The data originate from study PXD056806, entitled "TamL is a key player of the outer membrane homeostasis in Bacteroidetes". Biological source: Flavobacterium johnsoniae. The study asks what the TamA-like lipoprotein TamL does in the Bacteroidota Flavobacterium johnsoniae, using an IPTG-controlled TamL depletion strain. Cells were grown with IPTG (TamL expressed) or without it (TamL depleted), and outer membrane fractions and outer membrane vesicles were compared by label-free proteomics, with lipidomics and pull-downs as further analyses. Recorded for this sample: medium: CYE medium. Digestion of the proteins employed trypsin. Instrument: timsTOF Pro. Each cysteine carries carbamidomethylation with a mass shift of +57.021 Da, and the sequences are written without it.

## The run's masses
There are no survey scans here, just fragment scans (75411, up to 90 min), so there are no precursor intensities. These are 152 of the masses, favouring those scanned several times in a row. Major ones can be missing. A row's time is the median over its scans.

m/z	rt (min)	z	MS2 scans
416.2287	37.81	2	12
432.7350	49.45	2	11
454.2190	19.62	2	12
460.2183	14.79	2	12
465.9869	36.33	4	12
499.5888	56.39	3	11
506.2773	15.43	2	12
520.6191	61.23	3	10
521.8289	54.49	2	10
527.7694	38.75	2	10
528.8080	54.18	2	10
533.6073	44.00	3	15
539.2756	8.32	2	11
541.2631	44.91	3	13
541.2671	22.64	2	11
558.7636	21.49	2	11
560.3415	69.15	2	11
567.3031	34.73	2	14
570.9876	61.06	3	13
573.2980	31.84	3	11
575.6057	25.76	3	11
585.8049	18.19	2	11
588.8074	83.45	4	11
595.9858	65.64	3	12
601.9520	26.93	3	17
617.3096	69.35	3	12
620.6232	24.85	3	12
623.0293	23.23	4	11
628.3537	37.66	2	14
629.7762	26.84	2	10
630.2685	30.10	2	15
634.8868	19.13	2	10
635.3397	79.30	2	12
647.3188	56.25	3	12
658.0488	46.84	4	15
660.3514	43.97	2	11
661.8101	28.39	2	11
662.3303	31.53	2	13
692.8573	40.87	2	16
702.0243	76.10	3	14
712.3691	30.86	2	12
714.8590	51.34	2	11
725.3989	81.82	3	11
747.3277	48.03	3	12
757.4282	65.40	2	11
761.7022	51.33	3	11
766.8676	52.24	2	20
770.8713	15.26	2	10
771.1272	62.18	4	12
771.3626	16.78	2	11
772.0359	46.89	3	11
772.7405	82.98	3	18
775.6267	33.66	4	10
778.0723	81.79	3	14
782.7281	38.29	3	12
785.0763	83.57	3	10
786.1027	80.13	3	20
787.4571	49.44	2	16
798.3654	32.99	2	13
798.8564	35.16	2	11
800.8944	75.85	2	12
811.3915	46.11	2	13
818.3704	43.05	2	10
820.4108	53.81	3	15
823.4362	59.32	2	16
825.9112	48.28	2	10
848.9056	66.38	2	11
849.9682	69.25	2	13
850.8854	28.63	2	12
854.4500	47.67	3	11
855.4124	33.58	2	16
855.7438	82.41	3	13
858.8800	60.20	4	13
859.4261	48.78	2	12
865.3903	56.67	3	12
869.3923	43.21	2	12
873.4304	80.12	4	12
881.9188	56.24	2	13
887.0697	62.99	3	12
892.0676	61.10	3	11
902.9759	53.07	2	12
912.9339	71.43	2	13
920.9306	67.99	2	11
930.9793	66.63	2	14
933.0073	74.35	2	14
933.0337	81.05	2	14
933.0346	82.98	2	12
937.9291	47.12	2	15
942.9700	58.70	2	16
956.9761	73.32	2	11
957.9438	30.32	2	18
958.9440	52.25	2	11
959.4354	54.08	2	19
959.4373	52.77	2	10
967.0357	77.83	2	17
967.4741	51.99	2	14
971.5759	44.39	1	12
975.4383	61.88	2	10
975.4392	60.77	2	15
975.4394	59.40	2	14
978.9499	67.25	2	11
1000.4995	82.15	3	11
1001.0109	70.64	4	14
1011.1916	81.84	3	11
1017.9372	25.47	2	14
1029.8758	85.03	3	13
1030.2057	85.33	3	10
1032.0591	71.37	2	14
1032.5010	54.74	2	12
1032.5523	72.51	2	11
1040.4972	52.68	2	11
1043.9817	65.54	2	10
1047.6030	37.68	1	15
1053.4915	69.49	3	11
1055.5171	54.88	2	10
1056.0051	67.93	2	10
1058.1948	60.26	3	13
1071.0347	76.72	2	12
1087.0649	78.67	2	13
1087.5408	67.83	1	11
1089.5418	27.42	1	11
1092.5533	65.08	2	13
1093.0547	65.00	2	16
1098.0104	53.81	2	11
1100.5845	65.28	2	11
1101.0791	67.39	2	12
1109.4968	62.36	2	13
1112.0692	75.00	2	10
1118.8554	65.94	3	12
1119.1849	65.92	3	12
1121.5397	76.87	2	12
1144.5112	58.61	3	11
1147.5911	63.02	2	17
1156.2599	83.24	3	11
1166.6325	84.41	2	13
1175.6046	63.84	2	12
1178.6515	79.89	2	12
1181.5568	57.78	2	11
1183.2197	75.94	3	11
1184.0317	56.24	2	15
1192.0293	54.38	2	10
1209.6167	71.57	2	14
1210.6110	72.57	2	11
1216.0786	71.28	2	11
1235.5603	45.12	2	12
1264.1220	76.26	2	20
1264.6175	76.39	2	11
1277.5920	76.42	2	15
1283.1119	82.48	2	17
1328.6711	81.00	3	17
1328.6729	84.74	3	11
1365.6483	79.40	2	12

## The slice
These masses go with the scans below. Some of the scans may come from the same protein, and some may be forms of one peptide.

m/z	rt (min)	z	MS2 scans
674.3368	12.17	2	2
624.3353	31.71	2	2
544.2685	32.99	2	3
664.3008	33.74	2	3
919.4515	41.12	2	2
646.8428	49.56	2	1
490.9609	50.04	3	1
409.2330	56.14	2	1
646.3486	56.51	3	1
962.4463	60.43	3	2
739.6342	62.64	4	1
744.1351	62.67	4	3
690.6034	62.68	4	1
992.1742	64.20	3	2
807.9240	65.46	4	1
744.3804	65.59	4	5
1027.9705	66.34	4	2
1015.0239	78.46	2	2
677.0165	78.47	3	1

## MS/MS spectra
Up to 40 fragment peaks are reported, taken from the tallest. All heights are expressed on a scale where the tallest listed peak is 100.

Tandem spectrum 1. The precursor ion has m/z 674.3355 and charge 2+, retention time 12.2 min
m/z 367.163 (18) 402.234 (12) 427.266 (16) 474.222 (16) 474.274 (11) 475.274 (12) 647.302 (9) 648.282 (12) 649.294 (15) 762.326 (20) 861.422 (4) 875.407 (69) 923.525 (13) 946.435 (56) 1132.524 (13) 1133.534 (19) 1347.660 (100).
Assignments:
  647.302 y(5)+
  762.326 y(6)+
  875.407 y(7)+
  946.435 y(8)+
  1132.524 y(10)+
  402.234 b(4)+
Sequence: SKSVALDSCPQR, 90%
From: Small ribosomal subunit protein uS12 (rpsL, A5FMY5)

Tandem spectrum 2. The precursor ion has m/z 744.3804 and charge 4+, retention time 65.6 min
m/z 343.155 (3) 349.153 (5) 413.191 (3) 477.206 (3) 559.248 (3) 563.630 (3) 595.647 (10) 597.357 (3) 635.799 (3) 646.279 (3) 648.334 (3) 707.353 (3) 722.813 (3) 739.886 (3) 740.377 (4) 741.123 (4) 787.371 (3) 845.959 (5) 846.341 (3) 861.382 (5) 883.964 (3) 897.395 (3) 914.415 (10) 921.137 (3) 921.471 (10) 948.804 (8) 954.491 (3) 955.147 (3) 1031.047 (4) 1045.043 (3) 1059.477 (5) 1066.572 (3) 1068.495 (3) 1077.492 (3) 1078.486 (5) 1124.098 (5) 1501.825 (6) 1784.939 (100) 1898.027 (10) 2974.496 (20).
Assignments:
  597.357 y(10)++
  1501.825 y(13)+
  1784.939 y(16)+
  595.647 y(16)+++
  1898.027 y(17)+
  1031.047 y(18)++
  1066.572 y(19)++
  954.491 y(26)+++
  914.415 b(9)+
  1077.492 b(10)+
  883.964 y(16)-H2O++
  897.395 b(9)-NH3+
  1059.477 b(10)-H2O+
  739.886 parent-H2O++++
  2974.496 parent+
  349.153 internal NAY
Sequence: LTN(+0.98)GNEVNAYIPGEGHNLQEHSIVLVR, 55% / LTNGNEVN(+0.98)AYIPGEGHNLQEHSIVLVR, 20% / LTNGN(+0.98)EVNAYIPGEGHNLQEHSIVLVR, 10%
Positional isomers that this scan does not fully resolve.
From: Small ribosomal subunit protein uS12 (rpsL, A5FMY5)

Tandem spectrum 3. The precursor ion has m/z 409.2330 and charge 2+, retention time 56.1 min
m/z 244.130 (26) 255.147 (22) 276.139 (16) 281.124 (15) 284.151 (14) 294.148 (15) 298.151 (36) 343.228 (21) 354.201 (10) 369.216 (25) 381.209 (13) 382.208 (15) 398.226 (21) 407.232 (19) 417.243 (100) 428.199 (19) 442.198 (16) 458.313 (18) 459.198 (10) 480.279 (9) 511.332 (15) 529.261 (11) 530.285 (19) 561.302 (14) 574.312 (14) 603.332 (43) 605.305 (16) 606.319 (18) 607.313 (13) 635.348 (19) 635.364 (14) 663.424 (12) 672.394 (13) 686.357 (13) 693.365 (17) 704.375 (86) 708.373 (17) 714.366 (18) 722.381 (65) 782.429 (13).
Assignments: none
Sequence: unidentified

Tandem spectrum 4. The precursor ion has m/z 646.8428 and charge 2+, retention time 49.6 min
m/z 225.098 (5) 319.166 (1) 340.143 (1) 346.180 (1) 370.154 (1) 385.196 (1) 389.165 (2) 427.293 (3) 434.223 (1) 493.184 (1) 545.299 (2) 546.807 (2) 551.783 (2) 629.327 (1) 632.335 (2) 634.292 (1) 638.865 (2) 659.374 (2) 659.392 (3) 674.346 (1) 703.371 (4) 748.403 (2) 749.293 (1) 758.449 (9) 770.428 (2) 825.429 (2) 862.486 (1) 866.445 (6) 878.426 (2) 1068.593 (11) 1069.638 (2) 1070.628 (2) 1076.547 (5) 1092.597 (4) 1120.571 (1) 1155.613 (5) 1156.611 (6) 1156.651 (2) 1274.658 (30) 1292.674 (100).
Assignments:
  659.392 y(6)+
  758.449 y(7)+
  1068.593 y(9)+
  1155.613 y(10)+
  225.098 b(2)+
  634.292 b(5)+
  370.154 b(3)-H2O+
  1292.674 parent+
  1156.611 y(10)+ M+1
Sequence: HSYFVNSGILR, 90%
From: cAMP-binding domain of CRP or a regulatory subunit of cAMP-dependent protein kinases (SAMN05444388_101169, A0A1M5FYL6)
Likely also present: TVIIYASSPVSR [z=2] - b(4)+ 427.293, y(6)+ 632.335, y(7)+ 703.371, y(10)+ 1092.597

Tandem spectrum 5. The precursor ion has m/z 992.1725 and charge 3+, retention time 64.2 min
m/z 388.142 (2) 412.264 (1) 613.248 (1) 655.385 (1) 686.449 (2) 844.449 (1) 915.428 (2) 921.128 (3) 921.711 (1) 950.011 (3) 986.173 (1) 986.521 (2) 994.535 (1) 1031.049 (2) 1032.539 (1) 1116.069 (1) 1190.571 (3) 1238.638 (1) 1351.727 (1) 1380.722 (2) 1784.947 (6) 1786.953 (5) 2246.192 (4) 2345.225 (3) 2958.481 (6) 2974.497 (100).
Assignments:
  686.449 y(6)+
  412.264 y(7)++
  844.449 y(15)++
  1784.947 y(16)+
  1031.049 y(18)++
  2246.192 y(20)+
  2345.225 y(21)+
  1190.571 b(11)+
  613.248 b(6)-NH3+
  986.173 parent-H2O+++
  2974.497 parent+
Sequence: LTN(+0.98)GNEVNAYIPGEGHNLQEHSIVLVR, 75% / LTNGN(+0.98)EVNAYIPGEGHNLQEHSIVLVR, 5%
Positional isomers that this scan does not fully resolve.
From: Small ribosomal subunit protein uS12 (rpsL, A5FMY5), if the peptide is right

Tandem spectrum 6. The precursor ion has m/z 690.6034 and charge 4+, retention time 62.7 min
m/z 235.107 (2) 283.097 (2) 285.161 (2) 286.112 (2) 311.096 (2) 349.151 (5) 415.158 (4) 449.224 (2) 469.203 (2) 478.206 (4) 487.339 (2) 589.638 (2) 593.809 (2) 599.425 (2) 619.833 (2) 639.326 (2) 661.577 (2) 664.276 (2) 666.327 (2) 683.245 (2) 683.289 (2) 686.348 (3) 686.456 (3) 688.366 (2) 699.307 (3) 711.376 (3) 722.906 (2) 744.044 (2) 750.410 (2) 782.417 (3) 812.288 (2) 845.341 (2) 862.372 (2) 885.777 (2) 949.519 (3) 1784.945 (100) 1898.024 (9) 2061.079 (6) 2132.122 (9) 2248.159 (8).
Assignments:
  599.425 y(5)+
  686.456 y(6)+
  722.906 y(12)++
  1784.945 y(16)+
  1898.024 y(17)+
  949.519 y(17)++
  2061.079 y(18)+
  2132.122 y(19)+
  711.376 y(19)+++
  782.417 y(21)+++
  286.112 b(3)+
  415.158 b(4)+
  699.307 b(7)+
  862.372 b(8)+
  845.341 b(8)-NH3+
  686.348 parent-NH3++++
  235.107 internal AY
  349.151 internal NAY
  478.206 internal PGEGH
Sequence: NGNEVNAYIPGEGHNLQEHSIVLVR, 90%
From: Small ribosomal subunit protein uS12 (rpsL, A5FMY5)

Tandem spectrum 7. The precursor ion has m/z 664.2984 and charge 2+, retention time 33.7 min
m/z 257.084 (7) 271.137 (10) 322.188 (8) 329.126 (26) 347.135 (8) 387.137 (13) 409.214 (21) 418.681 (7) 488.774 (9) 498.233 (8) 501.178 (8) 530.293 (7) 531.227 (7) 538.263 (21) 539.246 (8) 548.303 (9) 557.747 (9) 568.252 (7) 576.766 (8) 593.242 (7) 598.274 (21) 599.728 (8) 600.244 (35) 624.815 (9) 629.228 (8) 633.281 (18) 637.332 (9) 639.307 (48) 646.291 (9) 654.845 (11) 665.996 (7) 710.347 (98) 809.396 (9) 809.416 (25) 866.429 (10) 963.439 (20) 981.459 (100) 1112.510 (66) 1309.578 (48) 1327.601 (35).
Assignments:
  322.188 y(2)+
  409.214 y(3)+
  538.263 y(4)+
  639.307 y(5)+
  710.347 y(6)+
  809.416 y(7)+
  866.429 y(8)+
  981.459 y(9)+
  1112.510 y(10)+
  347.135 b(4)+
  963.439 y(9)-H2O+
  598.274 y(11)-H2O++
  329.126 b(4)-H2O+
  501.178 b(6)-H2O+
  600.244 b(7)-H2O+
  1327.601 parent+
Sequence: GGTMN(+0.98)GVATESFR, 99%
From: RagB/SusD domain protein (Fjoh_1406, A5FK32)

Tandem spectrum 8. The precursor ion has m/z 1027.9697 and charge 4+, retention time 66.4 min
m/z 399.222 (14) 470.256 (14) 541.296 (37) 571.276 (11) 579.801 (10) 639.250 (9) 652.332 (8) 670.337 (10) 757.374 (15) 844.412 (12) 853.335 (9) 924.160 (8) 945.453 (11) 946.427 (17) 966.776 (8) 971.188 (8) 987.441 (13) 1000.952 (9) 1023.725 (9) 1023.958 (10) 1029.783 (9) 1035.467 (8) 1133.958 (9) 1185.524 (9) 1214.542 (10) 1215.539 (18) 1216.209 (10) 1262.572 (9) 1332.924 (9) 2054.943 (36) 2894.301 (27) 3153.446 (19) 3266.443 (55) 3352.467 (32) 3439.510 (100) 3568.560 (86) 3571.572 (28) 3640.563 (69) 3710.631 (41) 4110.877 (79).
Assignments:
  3352.467 y(31)+
  3439.510 y(32)+
  3568.560 y(33)+
  3710.631 y(35)+
  399.222 b(4)+
  470.256 b(5)+
  541.296 b(6)+
  670.337 b(7)+
  757.374 b(8)+
  844.412 b(9)+
  652.332 b(7)-H2O+
  1023.725 parent-NH3++++
Sequence: LDVAAAESSDAWNNAGTGHSAFCELNYTPEKADGSIDPK, 60%
From: Probable malate:quinone oxidoreductase (mqo, A5FGX2), if the peptide is right

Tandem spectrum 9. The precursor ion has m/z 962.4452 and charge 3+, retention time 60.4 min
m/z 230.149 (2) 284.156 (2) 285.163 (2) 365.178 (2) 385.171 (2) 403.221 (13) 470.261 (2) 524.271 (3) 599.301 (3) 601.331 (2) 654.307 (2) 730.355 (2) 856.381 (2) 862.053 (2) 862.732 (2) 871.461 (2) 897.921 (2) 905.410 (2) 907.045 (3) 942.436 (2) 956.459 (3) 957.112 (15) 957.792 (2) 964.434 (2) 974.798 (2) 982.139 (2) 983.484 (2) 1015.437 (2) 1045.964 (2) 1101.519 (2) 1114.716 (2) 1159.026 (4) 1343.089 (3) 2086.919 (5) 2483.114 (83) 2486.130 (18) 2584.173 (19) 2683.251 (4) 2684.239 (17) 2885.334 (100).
Assignments:
  601.331 y(5)+
  2086.919 y(18)+
  2483.114 y(22)+
  2584.173 y(23)+
  2683.251 y(24)+
  403.221 b(4)+
  284.156 b(3)-H2O+
  956.459 parent-H2O+++
  2885.334 parent+
  385.171 internal TPAD
Sequence: TTVTPADLTFQNTDTGEAFNCPDNKK, 60%
From: Hypothetical lipoprotein (Fjoh_2510, A5FGY9), if the peptide is right

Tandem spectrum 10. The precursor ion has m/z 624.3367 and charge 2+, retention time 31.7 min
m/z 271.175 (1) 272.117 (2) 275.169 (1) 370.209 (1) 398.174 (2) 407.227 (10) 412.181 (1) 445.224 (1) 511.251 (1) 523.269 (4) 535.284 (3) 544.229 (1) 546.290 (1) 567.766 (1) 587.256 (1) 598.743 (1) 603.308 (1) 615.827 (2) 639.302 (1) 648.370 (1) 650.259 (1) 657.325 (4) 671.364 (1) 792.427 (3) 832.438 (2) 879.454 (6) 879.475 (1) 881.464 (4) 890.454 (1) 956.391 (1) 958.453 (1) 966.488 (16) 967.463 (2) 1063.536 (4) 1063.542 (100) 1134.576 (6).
Assignments:
  407.227 y(3)+
  535.284 y(4)+
  648.370 y(5)+
  792.427 y(7)+
  879.454 y(8)+
  966.488 y(9)+
  1063.542 y(10)+
  1134.576 y(11)+
  523.269 y(10)-H2O++
  615.827 parent-NH3++
Sequence: LAPSSSGLQPYK, 99%
From: Nitroreductase (SAMN05444388_11470, A0A1M5UNL2)

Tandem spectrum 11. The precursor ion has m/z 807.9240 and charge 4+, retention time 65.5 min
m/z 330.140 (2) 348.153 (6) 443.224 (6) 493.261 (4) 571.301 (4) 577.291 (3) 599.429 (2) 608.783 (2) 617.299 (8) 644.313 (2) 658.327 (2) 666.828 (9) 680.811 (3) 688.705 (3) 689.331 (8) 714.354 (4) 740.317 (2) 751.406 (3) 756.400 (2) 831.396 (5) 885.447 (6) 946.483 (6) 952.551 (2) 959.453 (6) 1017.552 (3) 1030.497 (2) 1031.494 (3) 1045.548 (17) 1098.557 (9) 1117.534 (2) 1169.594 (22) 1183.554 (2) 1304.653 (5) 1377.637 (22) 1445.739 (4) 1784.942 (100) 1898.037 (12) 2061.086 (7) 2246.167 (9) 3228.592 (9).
Relative to scan 6, this peptide measures about 469.28 Da heavier. Shared peaks include scan 6's y(5)+, y(16)+, y(17)+ and y(18)+.
Assignments:
  599.429 y(5)+
  952.551 y(8)+
  751.406 y(13)++
  1784.942 y(16)+
  1898.037 y(17)+
  2061.086 y(18)+
  2246.167 y(20)+
  714.354 b(13)-NH3++
Sequence: VRLTNGNEVNAYIPGEGHNLQEHSIVLVR, 90%
From: Small ribosomal subunit protein uS12 (rpsL, A5FMY5)
Likely also present: KMNAMISLGVPYSAQDVENAQR [z=3] - y(5)+ 617.299, y(7)+ 831.396, b(9)+ 946.483, y(8)+ 959.453, y(9)+ 1030.497, b(10)+ 1045.548, y(12)+ 1377.637

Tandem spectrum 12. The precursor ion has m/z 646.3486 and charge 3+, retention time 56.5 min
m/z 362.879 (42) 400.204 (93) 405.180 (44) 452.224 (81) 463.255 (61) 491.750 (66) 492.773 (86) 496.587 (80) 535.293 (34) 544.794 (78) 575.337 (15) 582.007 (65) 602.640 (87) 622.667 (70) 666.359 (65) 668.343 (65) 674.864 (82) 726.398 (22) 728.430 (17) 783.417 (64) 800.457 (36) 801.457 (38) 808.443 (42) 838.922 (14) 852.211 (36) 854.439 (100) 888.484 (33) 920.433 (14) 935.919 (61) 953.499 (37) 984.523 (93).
Assignments:
  800.457 y(8)+
  984.523 y(10)+
  492.773 y(10)++
  674.864 y(13)++
  854.439 b(8)+
  953.499 b(9)+
  783.417 y(8)-NH3+
  666.359 y(13)-NH3++
  452.224 internal SHQV
Sequence: SVTTLSHQVPSPGLLSDAK, 60%
From: histidine kinase (Fjoh_3133, A5FF67), if the peptide is right

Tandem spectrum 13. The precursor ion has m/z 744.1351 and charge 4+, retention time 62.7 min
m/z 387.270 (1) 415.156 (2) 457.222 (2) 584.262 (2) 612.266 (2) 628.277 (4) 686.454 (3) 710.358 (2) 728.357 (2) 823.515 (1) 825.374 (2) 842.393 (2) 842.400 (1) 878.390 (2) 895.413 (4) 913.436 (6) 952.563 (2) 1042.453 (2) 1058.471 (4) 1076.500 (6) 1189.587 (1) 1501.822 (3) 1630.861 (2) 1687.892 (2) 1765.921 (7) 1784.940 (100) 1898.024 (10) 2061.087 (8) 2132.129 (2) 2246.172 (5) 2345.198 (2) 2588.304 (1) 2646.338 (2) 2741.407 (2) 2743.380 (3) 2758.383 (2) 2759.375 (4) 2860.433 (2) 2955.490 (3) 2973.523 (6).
Compared with scan 6, the neutral mass is about 214.13 Da heavier. Shared peaks include that scan's y(6)+, y(16)+, y(17)+, y(18)+ and y(19)+. Moved by the same mass: that scan's b(7)+ to 913.436 (b(9)+ here), b(8)+ to 1076.500 (b(10)+ here).
Assignments:
  387.270 y(3)+
  686.454 y(6)+
  823.515 y(7)+
  952.563 y(8)+
  1501.822 y(13)+
  1630.861 y(14)+
  1687.892 y(15)+
  1784.940 y(16)+
  1898.024 y(17)+
  2061.087 y(18)+
  2132.129 y(19)+
  2246.172 y(20)+
  2588.304 y(23)+
  2759.375 y(25)+
  2860.433 y(26)+
  728.357 b(7)+
  842.400 b(8)+
  913.436 b(9)+
  1076.500 b(10)+
  1189.587 b(11)+
  2741.407 y(25)-H2O+
  612.266 b(6)-NH3+
  825.374 b(8)-NH3+
  2973.523 parent+
  415.156 internal NGNE
Sequence: LTNGNEVNAYIPGEGHNLQEHSIVLVR, 99%
From: Small ribosomal subunit protein uS12 (rpsL, A5FMY5)

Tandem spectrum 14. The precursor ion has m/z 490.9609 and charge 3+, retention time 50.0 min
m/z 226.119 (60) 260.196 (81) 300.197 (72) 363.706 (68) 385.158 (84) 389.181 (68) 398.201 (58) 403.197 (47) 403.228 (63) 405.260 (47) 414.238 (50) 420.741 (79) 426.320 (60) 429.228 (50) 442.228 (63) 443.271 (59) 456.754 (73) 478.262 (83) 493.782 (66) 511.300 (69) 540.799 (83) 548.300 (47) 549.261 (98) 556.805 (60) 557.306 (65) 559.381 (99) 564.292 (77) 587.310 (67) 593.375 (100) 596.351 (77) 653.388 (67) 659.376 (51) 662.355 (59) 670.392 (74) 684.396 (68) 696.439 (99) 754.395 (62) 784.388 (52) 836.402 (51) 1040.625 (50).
Assignments:
  260.196 y(2)+
  559.381 y(5)+
  696.439 y(6)+
  405.260 y(7)++
  593.375 y(10)++
  414.238 b(4)+
  662.355 b(6)+
  456.754 b(8)++
  556.805 b(10)++
  1040.625 y(9)-NH3+
  670.392 y(12)-H2O++
  548.300 b(10)-NH3++
  557.306 b(10)++ M+1
Sequence: IGDKTFIHTVVLK, 99%
From: Hypothetical lipoprotein (Fjoh_2510, A5FGY9)

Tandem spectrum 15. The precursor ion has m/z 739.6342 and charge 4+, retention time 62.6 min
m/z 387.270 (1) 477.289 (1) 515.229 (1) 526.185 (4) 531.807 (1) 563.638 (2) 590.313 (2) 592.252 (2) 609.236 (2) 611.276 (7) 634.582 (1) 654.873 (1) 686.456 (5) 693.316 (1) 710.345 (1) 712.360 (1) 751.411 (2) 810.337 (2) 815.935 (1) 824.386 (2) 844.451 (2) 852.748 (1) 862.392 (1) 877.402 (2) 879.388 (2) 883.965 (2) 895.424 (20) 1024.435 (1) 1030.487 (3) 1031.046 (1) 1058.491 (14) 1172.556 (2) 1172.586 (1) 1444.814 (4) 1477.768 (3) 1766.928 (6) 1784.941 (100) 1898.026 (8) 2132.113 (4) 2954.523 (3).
Assignments:
  387.270 y(3)+
  686.456 y(6)+
  1444.814 y(12)+
  751.411 y(13)++
  815.935 y(14)++
  844.451 y(15)++
  1784.941 y(16)+
  1898.026 y(17)+
  1031.046 y(18)++
  2132.113 y(19)+
  611.276 b(6)+
  710.345 b(7)+
  824.386 b(8)+
  895.424 b(9)+
  1058.491 b(10)+
  531.807 y(9)-H2O++
  1766.928 y(16)-H2O+
  883.965 y(16)-H2O++
  693.316 b(7)-NH3+
  877.402 b(9)-H2O+
  1030.487 a(10)+
Sequence: LT(-18.01)NGNEVNAYIPGEGHNLQEHSIVLVR, 25% / LTNGNE(-18.01)VNAYIPGEGHNLQEHSIVLVR, 10%
Positional isomers that this scan does not fully resolve.
From: Small ribosomal subunit protein uS12 (rpsL, A5FMY5), if the peptide is right

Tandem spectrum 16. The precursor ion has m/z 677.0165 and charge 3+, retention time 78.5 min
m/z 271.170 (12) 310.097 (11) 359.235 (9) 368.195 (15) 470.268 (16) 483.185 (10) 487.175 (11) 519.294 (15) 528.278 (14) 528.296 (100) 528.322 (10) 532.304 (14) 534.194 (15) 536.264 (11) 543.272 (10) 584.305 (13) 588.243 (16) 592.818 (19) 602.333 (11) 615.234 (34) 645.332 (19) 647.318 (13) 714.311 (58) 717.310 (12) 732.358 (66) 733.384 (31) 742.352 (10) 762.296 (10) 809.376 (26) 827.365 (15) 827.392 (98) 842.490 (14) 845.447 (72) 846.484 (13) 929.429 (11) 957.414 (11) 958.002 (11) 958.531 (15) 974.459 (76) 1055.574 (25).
Assignments:
  359.235 y(3)+
  645.332 y(6)+
  732.358 y(7)+
  845.447 y(8)+
  958.531 y(9)+
  1055.574 y(10)+
  528.296 y(10)++
  615.234 b(6)+
  714.311 b(7)+
  827.392 b(8)+
  974.459 b(9)+
  519.294 y(10)-H2O++
  592.818 y(11)-H2O++
  809.376 b(8)-H2O+
  957.414 b(9)-NH3+
Sequence: N(+0.98)GAQNEVIFPIISDGNAIR, 75% / NGAQN(+0.98)EVIFPIISDGNAIR, 10% / NGAQ(+0.98)NEVIFPIISDGNAIR, 5%
Positional isomers that this scan does not fully resolve.
From: RagB/SusD domain protein (Fjoh_1406, A5FK32)

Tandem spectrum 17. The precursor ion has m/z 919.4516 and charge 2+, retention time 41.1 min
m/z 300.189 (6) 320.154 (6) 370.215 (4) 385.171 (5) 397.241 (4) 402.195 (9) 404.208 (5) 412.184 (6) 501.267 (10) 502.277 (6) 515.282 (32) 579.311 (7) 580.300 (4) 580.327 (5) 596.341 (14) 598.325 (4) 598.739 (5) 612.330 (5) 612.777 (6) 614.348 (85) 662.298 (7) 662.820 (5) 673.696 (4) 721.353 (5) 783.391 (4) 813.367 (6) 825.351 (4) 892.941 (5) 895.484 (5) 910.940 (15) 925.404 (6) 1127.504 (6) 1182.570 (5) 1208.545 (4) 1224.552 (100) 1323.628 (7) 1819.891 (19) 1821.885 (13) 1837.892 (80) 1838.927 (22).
Assignments:
  925.404 y(8)+
  1127.504 y(10)+
  1224.552 y(11)+
  612.777 y(11)++
  1323.628 y(12)+
  813.367 y(15)++
  300.189 b(3)+
  515.282 b(5)+
  614.348 b(6)+
  596.341 b(6)-H2O+
  895.484 b(9)-H2O+
  910.940 parent-NH3++
  1837.892 parent+
  402.195 internal VSSQ
Sequence: IVSSQVPTTTDANDSFR, 90%
From: Hypothetical lipoprotein (Fjoh_2510, A5FGY9)

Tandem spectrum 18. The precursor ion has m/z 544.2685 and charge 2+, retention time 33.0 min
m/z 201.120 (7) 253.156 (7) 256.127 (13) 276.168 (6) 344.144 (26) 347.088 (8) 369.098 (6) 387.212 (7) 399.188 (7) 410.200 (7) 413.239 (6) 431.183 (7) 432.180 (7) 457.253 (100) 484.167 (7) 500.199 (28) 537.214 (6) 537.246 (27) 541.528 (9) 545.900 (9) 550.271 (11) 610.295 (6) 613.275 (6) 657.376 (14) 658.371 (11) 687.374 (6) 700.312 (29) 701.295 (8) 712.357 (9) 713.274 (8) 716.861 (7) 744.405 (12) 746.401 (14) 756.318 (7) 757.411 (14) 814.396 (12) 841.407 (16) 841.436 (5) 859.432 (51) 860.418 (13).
Assignments:
  457.253 y(4)+
  657.376 y(6)+
  744.405 y(7)+
  859.432 y(8)+
  344.144 b(3)+
  431.183 b(4)+
  841.407 y(8)-H2O+
  500.199 b(5)-H2O+
  613.275 b(6)-H2O+
  201.120 a(2)+
Sequence: DLDSSLPNAR, 90%
From: RagB/SusD domain protein (Fjoh_1406, A5FK32)

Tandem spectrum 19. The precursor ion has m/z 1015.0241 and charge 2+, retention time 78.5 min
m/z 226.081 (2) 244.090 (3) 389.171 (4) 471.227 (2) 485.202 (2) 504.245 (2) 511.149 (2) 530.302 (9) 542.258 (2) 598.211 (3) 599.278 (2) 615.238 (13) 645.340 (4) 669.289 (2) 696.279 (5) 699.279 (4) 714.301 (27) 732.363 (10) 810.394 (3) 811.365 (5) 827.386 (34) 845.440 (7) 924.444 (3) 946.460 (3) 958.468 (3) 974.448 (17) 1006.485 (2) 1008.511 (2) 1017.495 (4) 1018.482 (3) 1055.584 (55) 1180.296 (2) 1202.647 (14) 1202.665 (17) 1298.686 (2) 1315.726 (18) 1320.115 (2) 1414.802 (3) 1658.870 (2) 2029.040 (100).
Assignments:
  530.302 y(5)+
  645.340 y(6)+
  732.363 y(7)+
  845.440 y(8)+
  1055.584 y(10)+
  1202.647 y(11)+
  1315.726 y(12)+
  1414.802 y(13)+
  244.090 b(3)+
  615.238 b(6)+
  714.301 b(7)+
  827.386 b(8)+
  974.448 b(9)+
  1298.686 y(12)-NH3+
  226.081 b(3)-H2O+
  598.211 b(6)-NH3+
  946.460 a(9)+
  2029.040 parent+
Sequence: N(+0.98)GAQNEVIFPIISDGNAIR, 90% / NGAQN(+0.98)EVIFPIISDGNAIR, 5%
Positional isomers that this scan does not fully resolve.
From: RagB/SusD domain protein (Fjoh_1406, A5FK32)

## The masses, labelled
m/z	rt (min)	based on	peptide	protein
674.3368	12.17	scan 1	SKSVALDSCPQR	rpsL
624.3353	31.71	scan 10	LAPSSSGLQPYK	Nitroreductase (A0A1M5UNL2)
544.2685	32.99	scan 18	DLDSSLPNAR	RagB/SusD domain protein (A5FK32)
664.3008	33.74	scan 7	GGTMN(+0.98)GVATESFR	RagB/SusD domain protein (A5FK32)
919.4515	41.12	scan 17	IVSSQVPTTTDANDSFR	Hypothetical lipoprotein (A5FGY9)
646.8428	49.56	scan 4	HSYFVNSGILR	cAMP-binding domain of CRP or a regulatory subunit of cAMP-dependent protein kinases (A0A1M5FYL6)
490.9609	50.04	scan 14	IGDKTFIHTVVLK	Hypothetical lipoprotein (A5FGY9)
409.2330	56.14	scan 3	unknown	-
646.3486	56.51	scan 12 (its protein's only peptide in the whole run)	SVTTLSHQVPSPGLLSDAK (uncertain)	histidine kinase (A5FF67), if the peptide is right (rests on one peptide)
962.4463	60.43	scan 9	TTVTPADLTFQNTDTGEAFNCPDNKK (uncertain)	Hypothetical lipoprotein (A5FGY9), if the peptide is right
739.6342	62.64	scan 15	LT(-18.01)NGNEVNAYIPGEGHNLQEHSIVLVR (only a guess)	rpsL, if the peptide is right
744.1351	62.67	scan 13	LTNGNEVNAYIPGEGHNLQEHSIVLVR	rpsL
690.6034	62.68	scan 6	NGNEVNAYIPGEGHNLQEHSIVLVR	rpsL
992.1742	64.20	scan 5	LTN(+0.98)GNEVNAYIPGEGHNLQEHSIVLVR (uncertain)	rpsL, if the peptide is right
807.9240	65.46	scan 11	VRLTNGNEVNAYIPGEGHNLQEHSIVLVR	rpsL
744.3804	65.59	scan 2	LTN(+0.98)GNEVNAYIPGEGHNLQEHSIVLVR (site uncertain)	rpsL
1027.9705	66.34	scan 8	LDVAAAESSDAWNNAGTGHSAFCELNYTPEKADGSIDPK (uncertain)	mqo, if the peptide is right
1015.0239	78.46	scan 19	N(+0.98)GAQNEVIFPIISDGNAIR (site uncertain)	RagB/SusD domain protein (A5FK32)
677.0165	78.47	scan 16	N(+0.98)GAQNEVIFPIISDGNAIR (site uncertain)	RagB/SusD domain protein (A5FK32)

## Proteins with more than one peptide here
- Scans 1, 2, 6, 11 and 13: 4 peptides of Small ribosomal subunit protein uS12 (rpsL, A5FMY5). These scans cover residues 19-30 and 55-83 of its 127 residues. Scans 5 and 15 may belong here too.
- Scans 7, 16, 18 and 19: 3 peptides of RagB/SusD domain protein (Fjoh_1406, A5FK32). These scans cover residues 220-229, 294-312 and 500-512 of its 534 residues.
- Scans 14 and 17: 2 peptides of Hypothetical lipoprotein (Fjoh_2510, A5FGY9). These scans cover residues 127-143 and 297-309 of its 335 residues. Scan 9 may belong here too.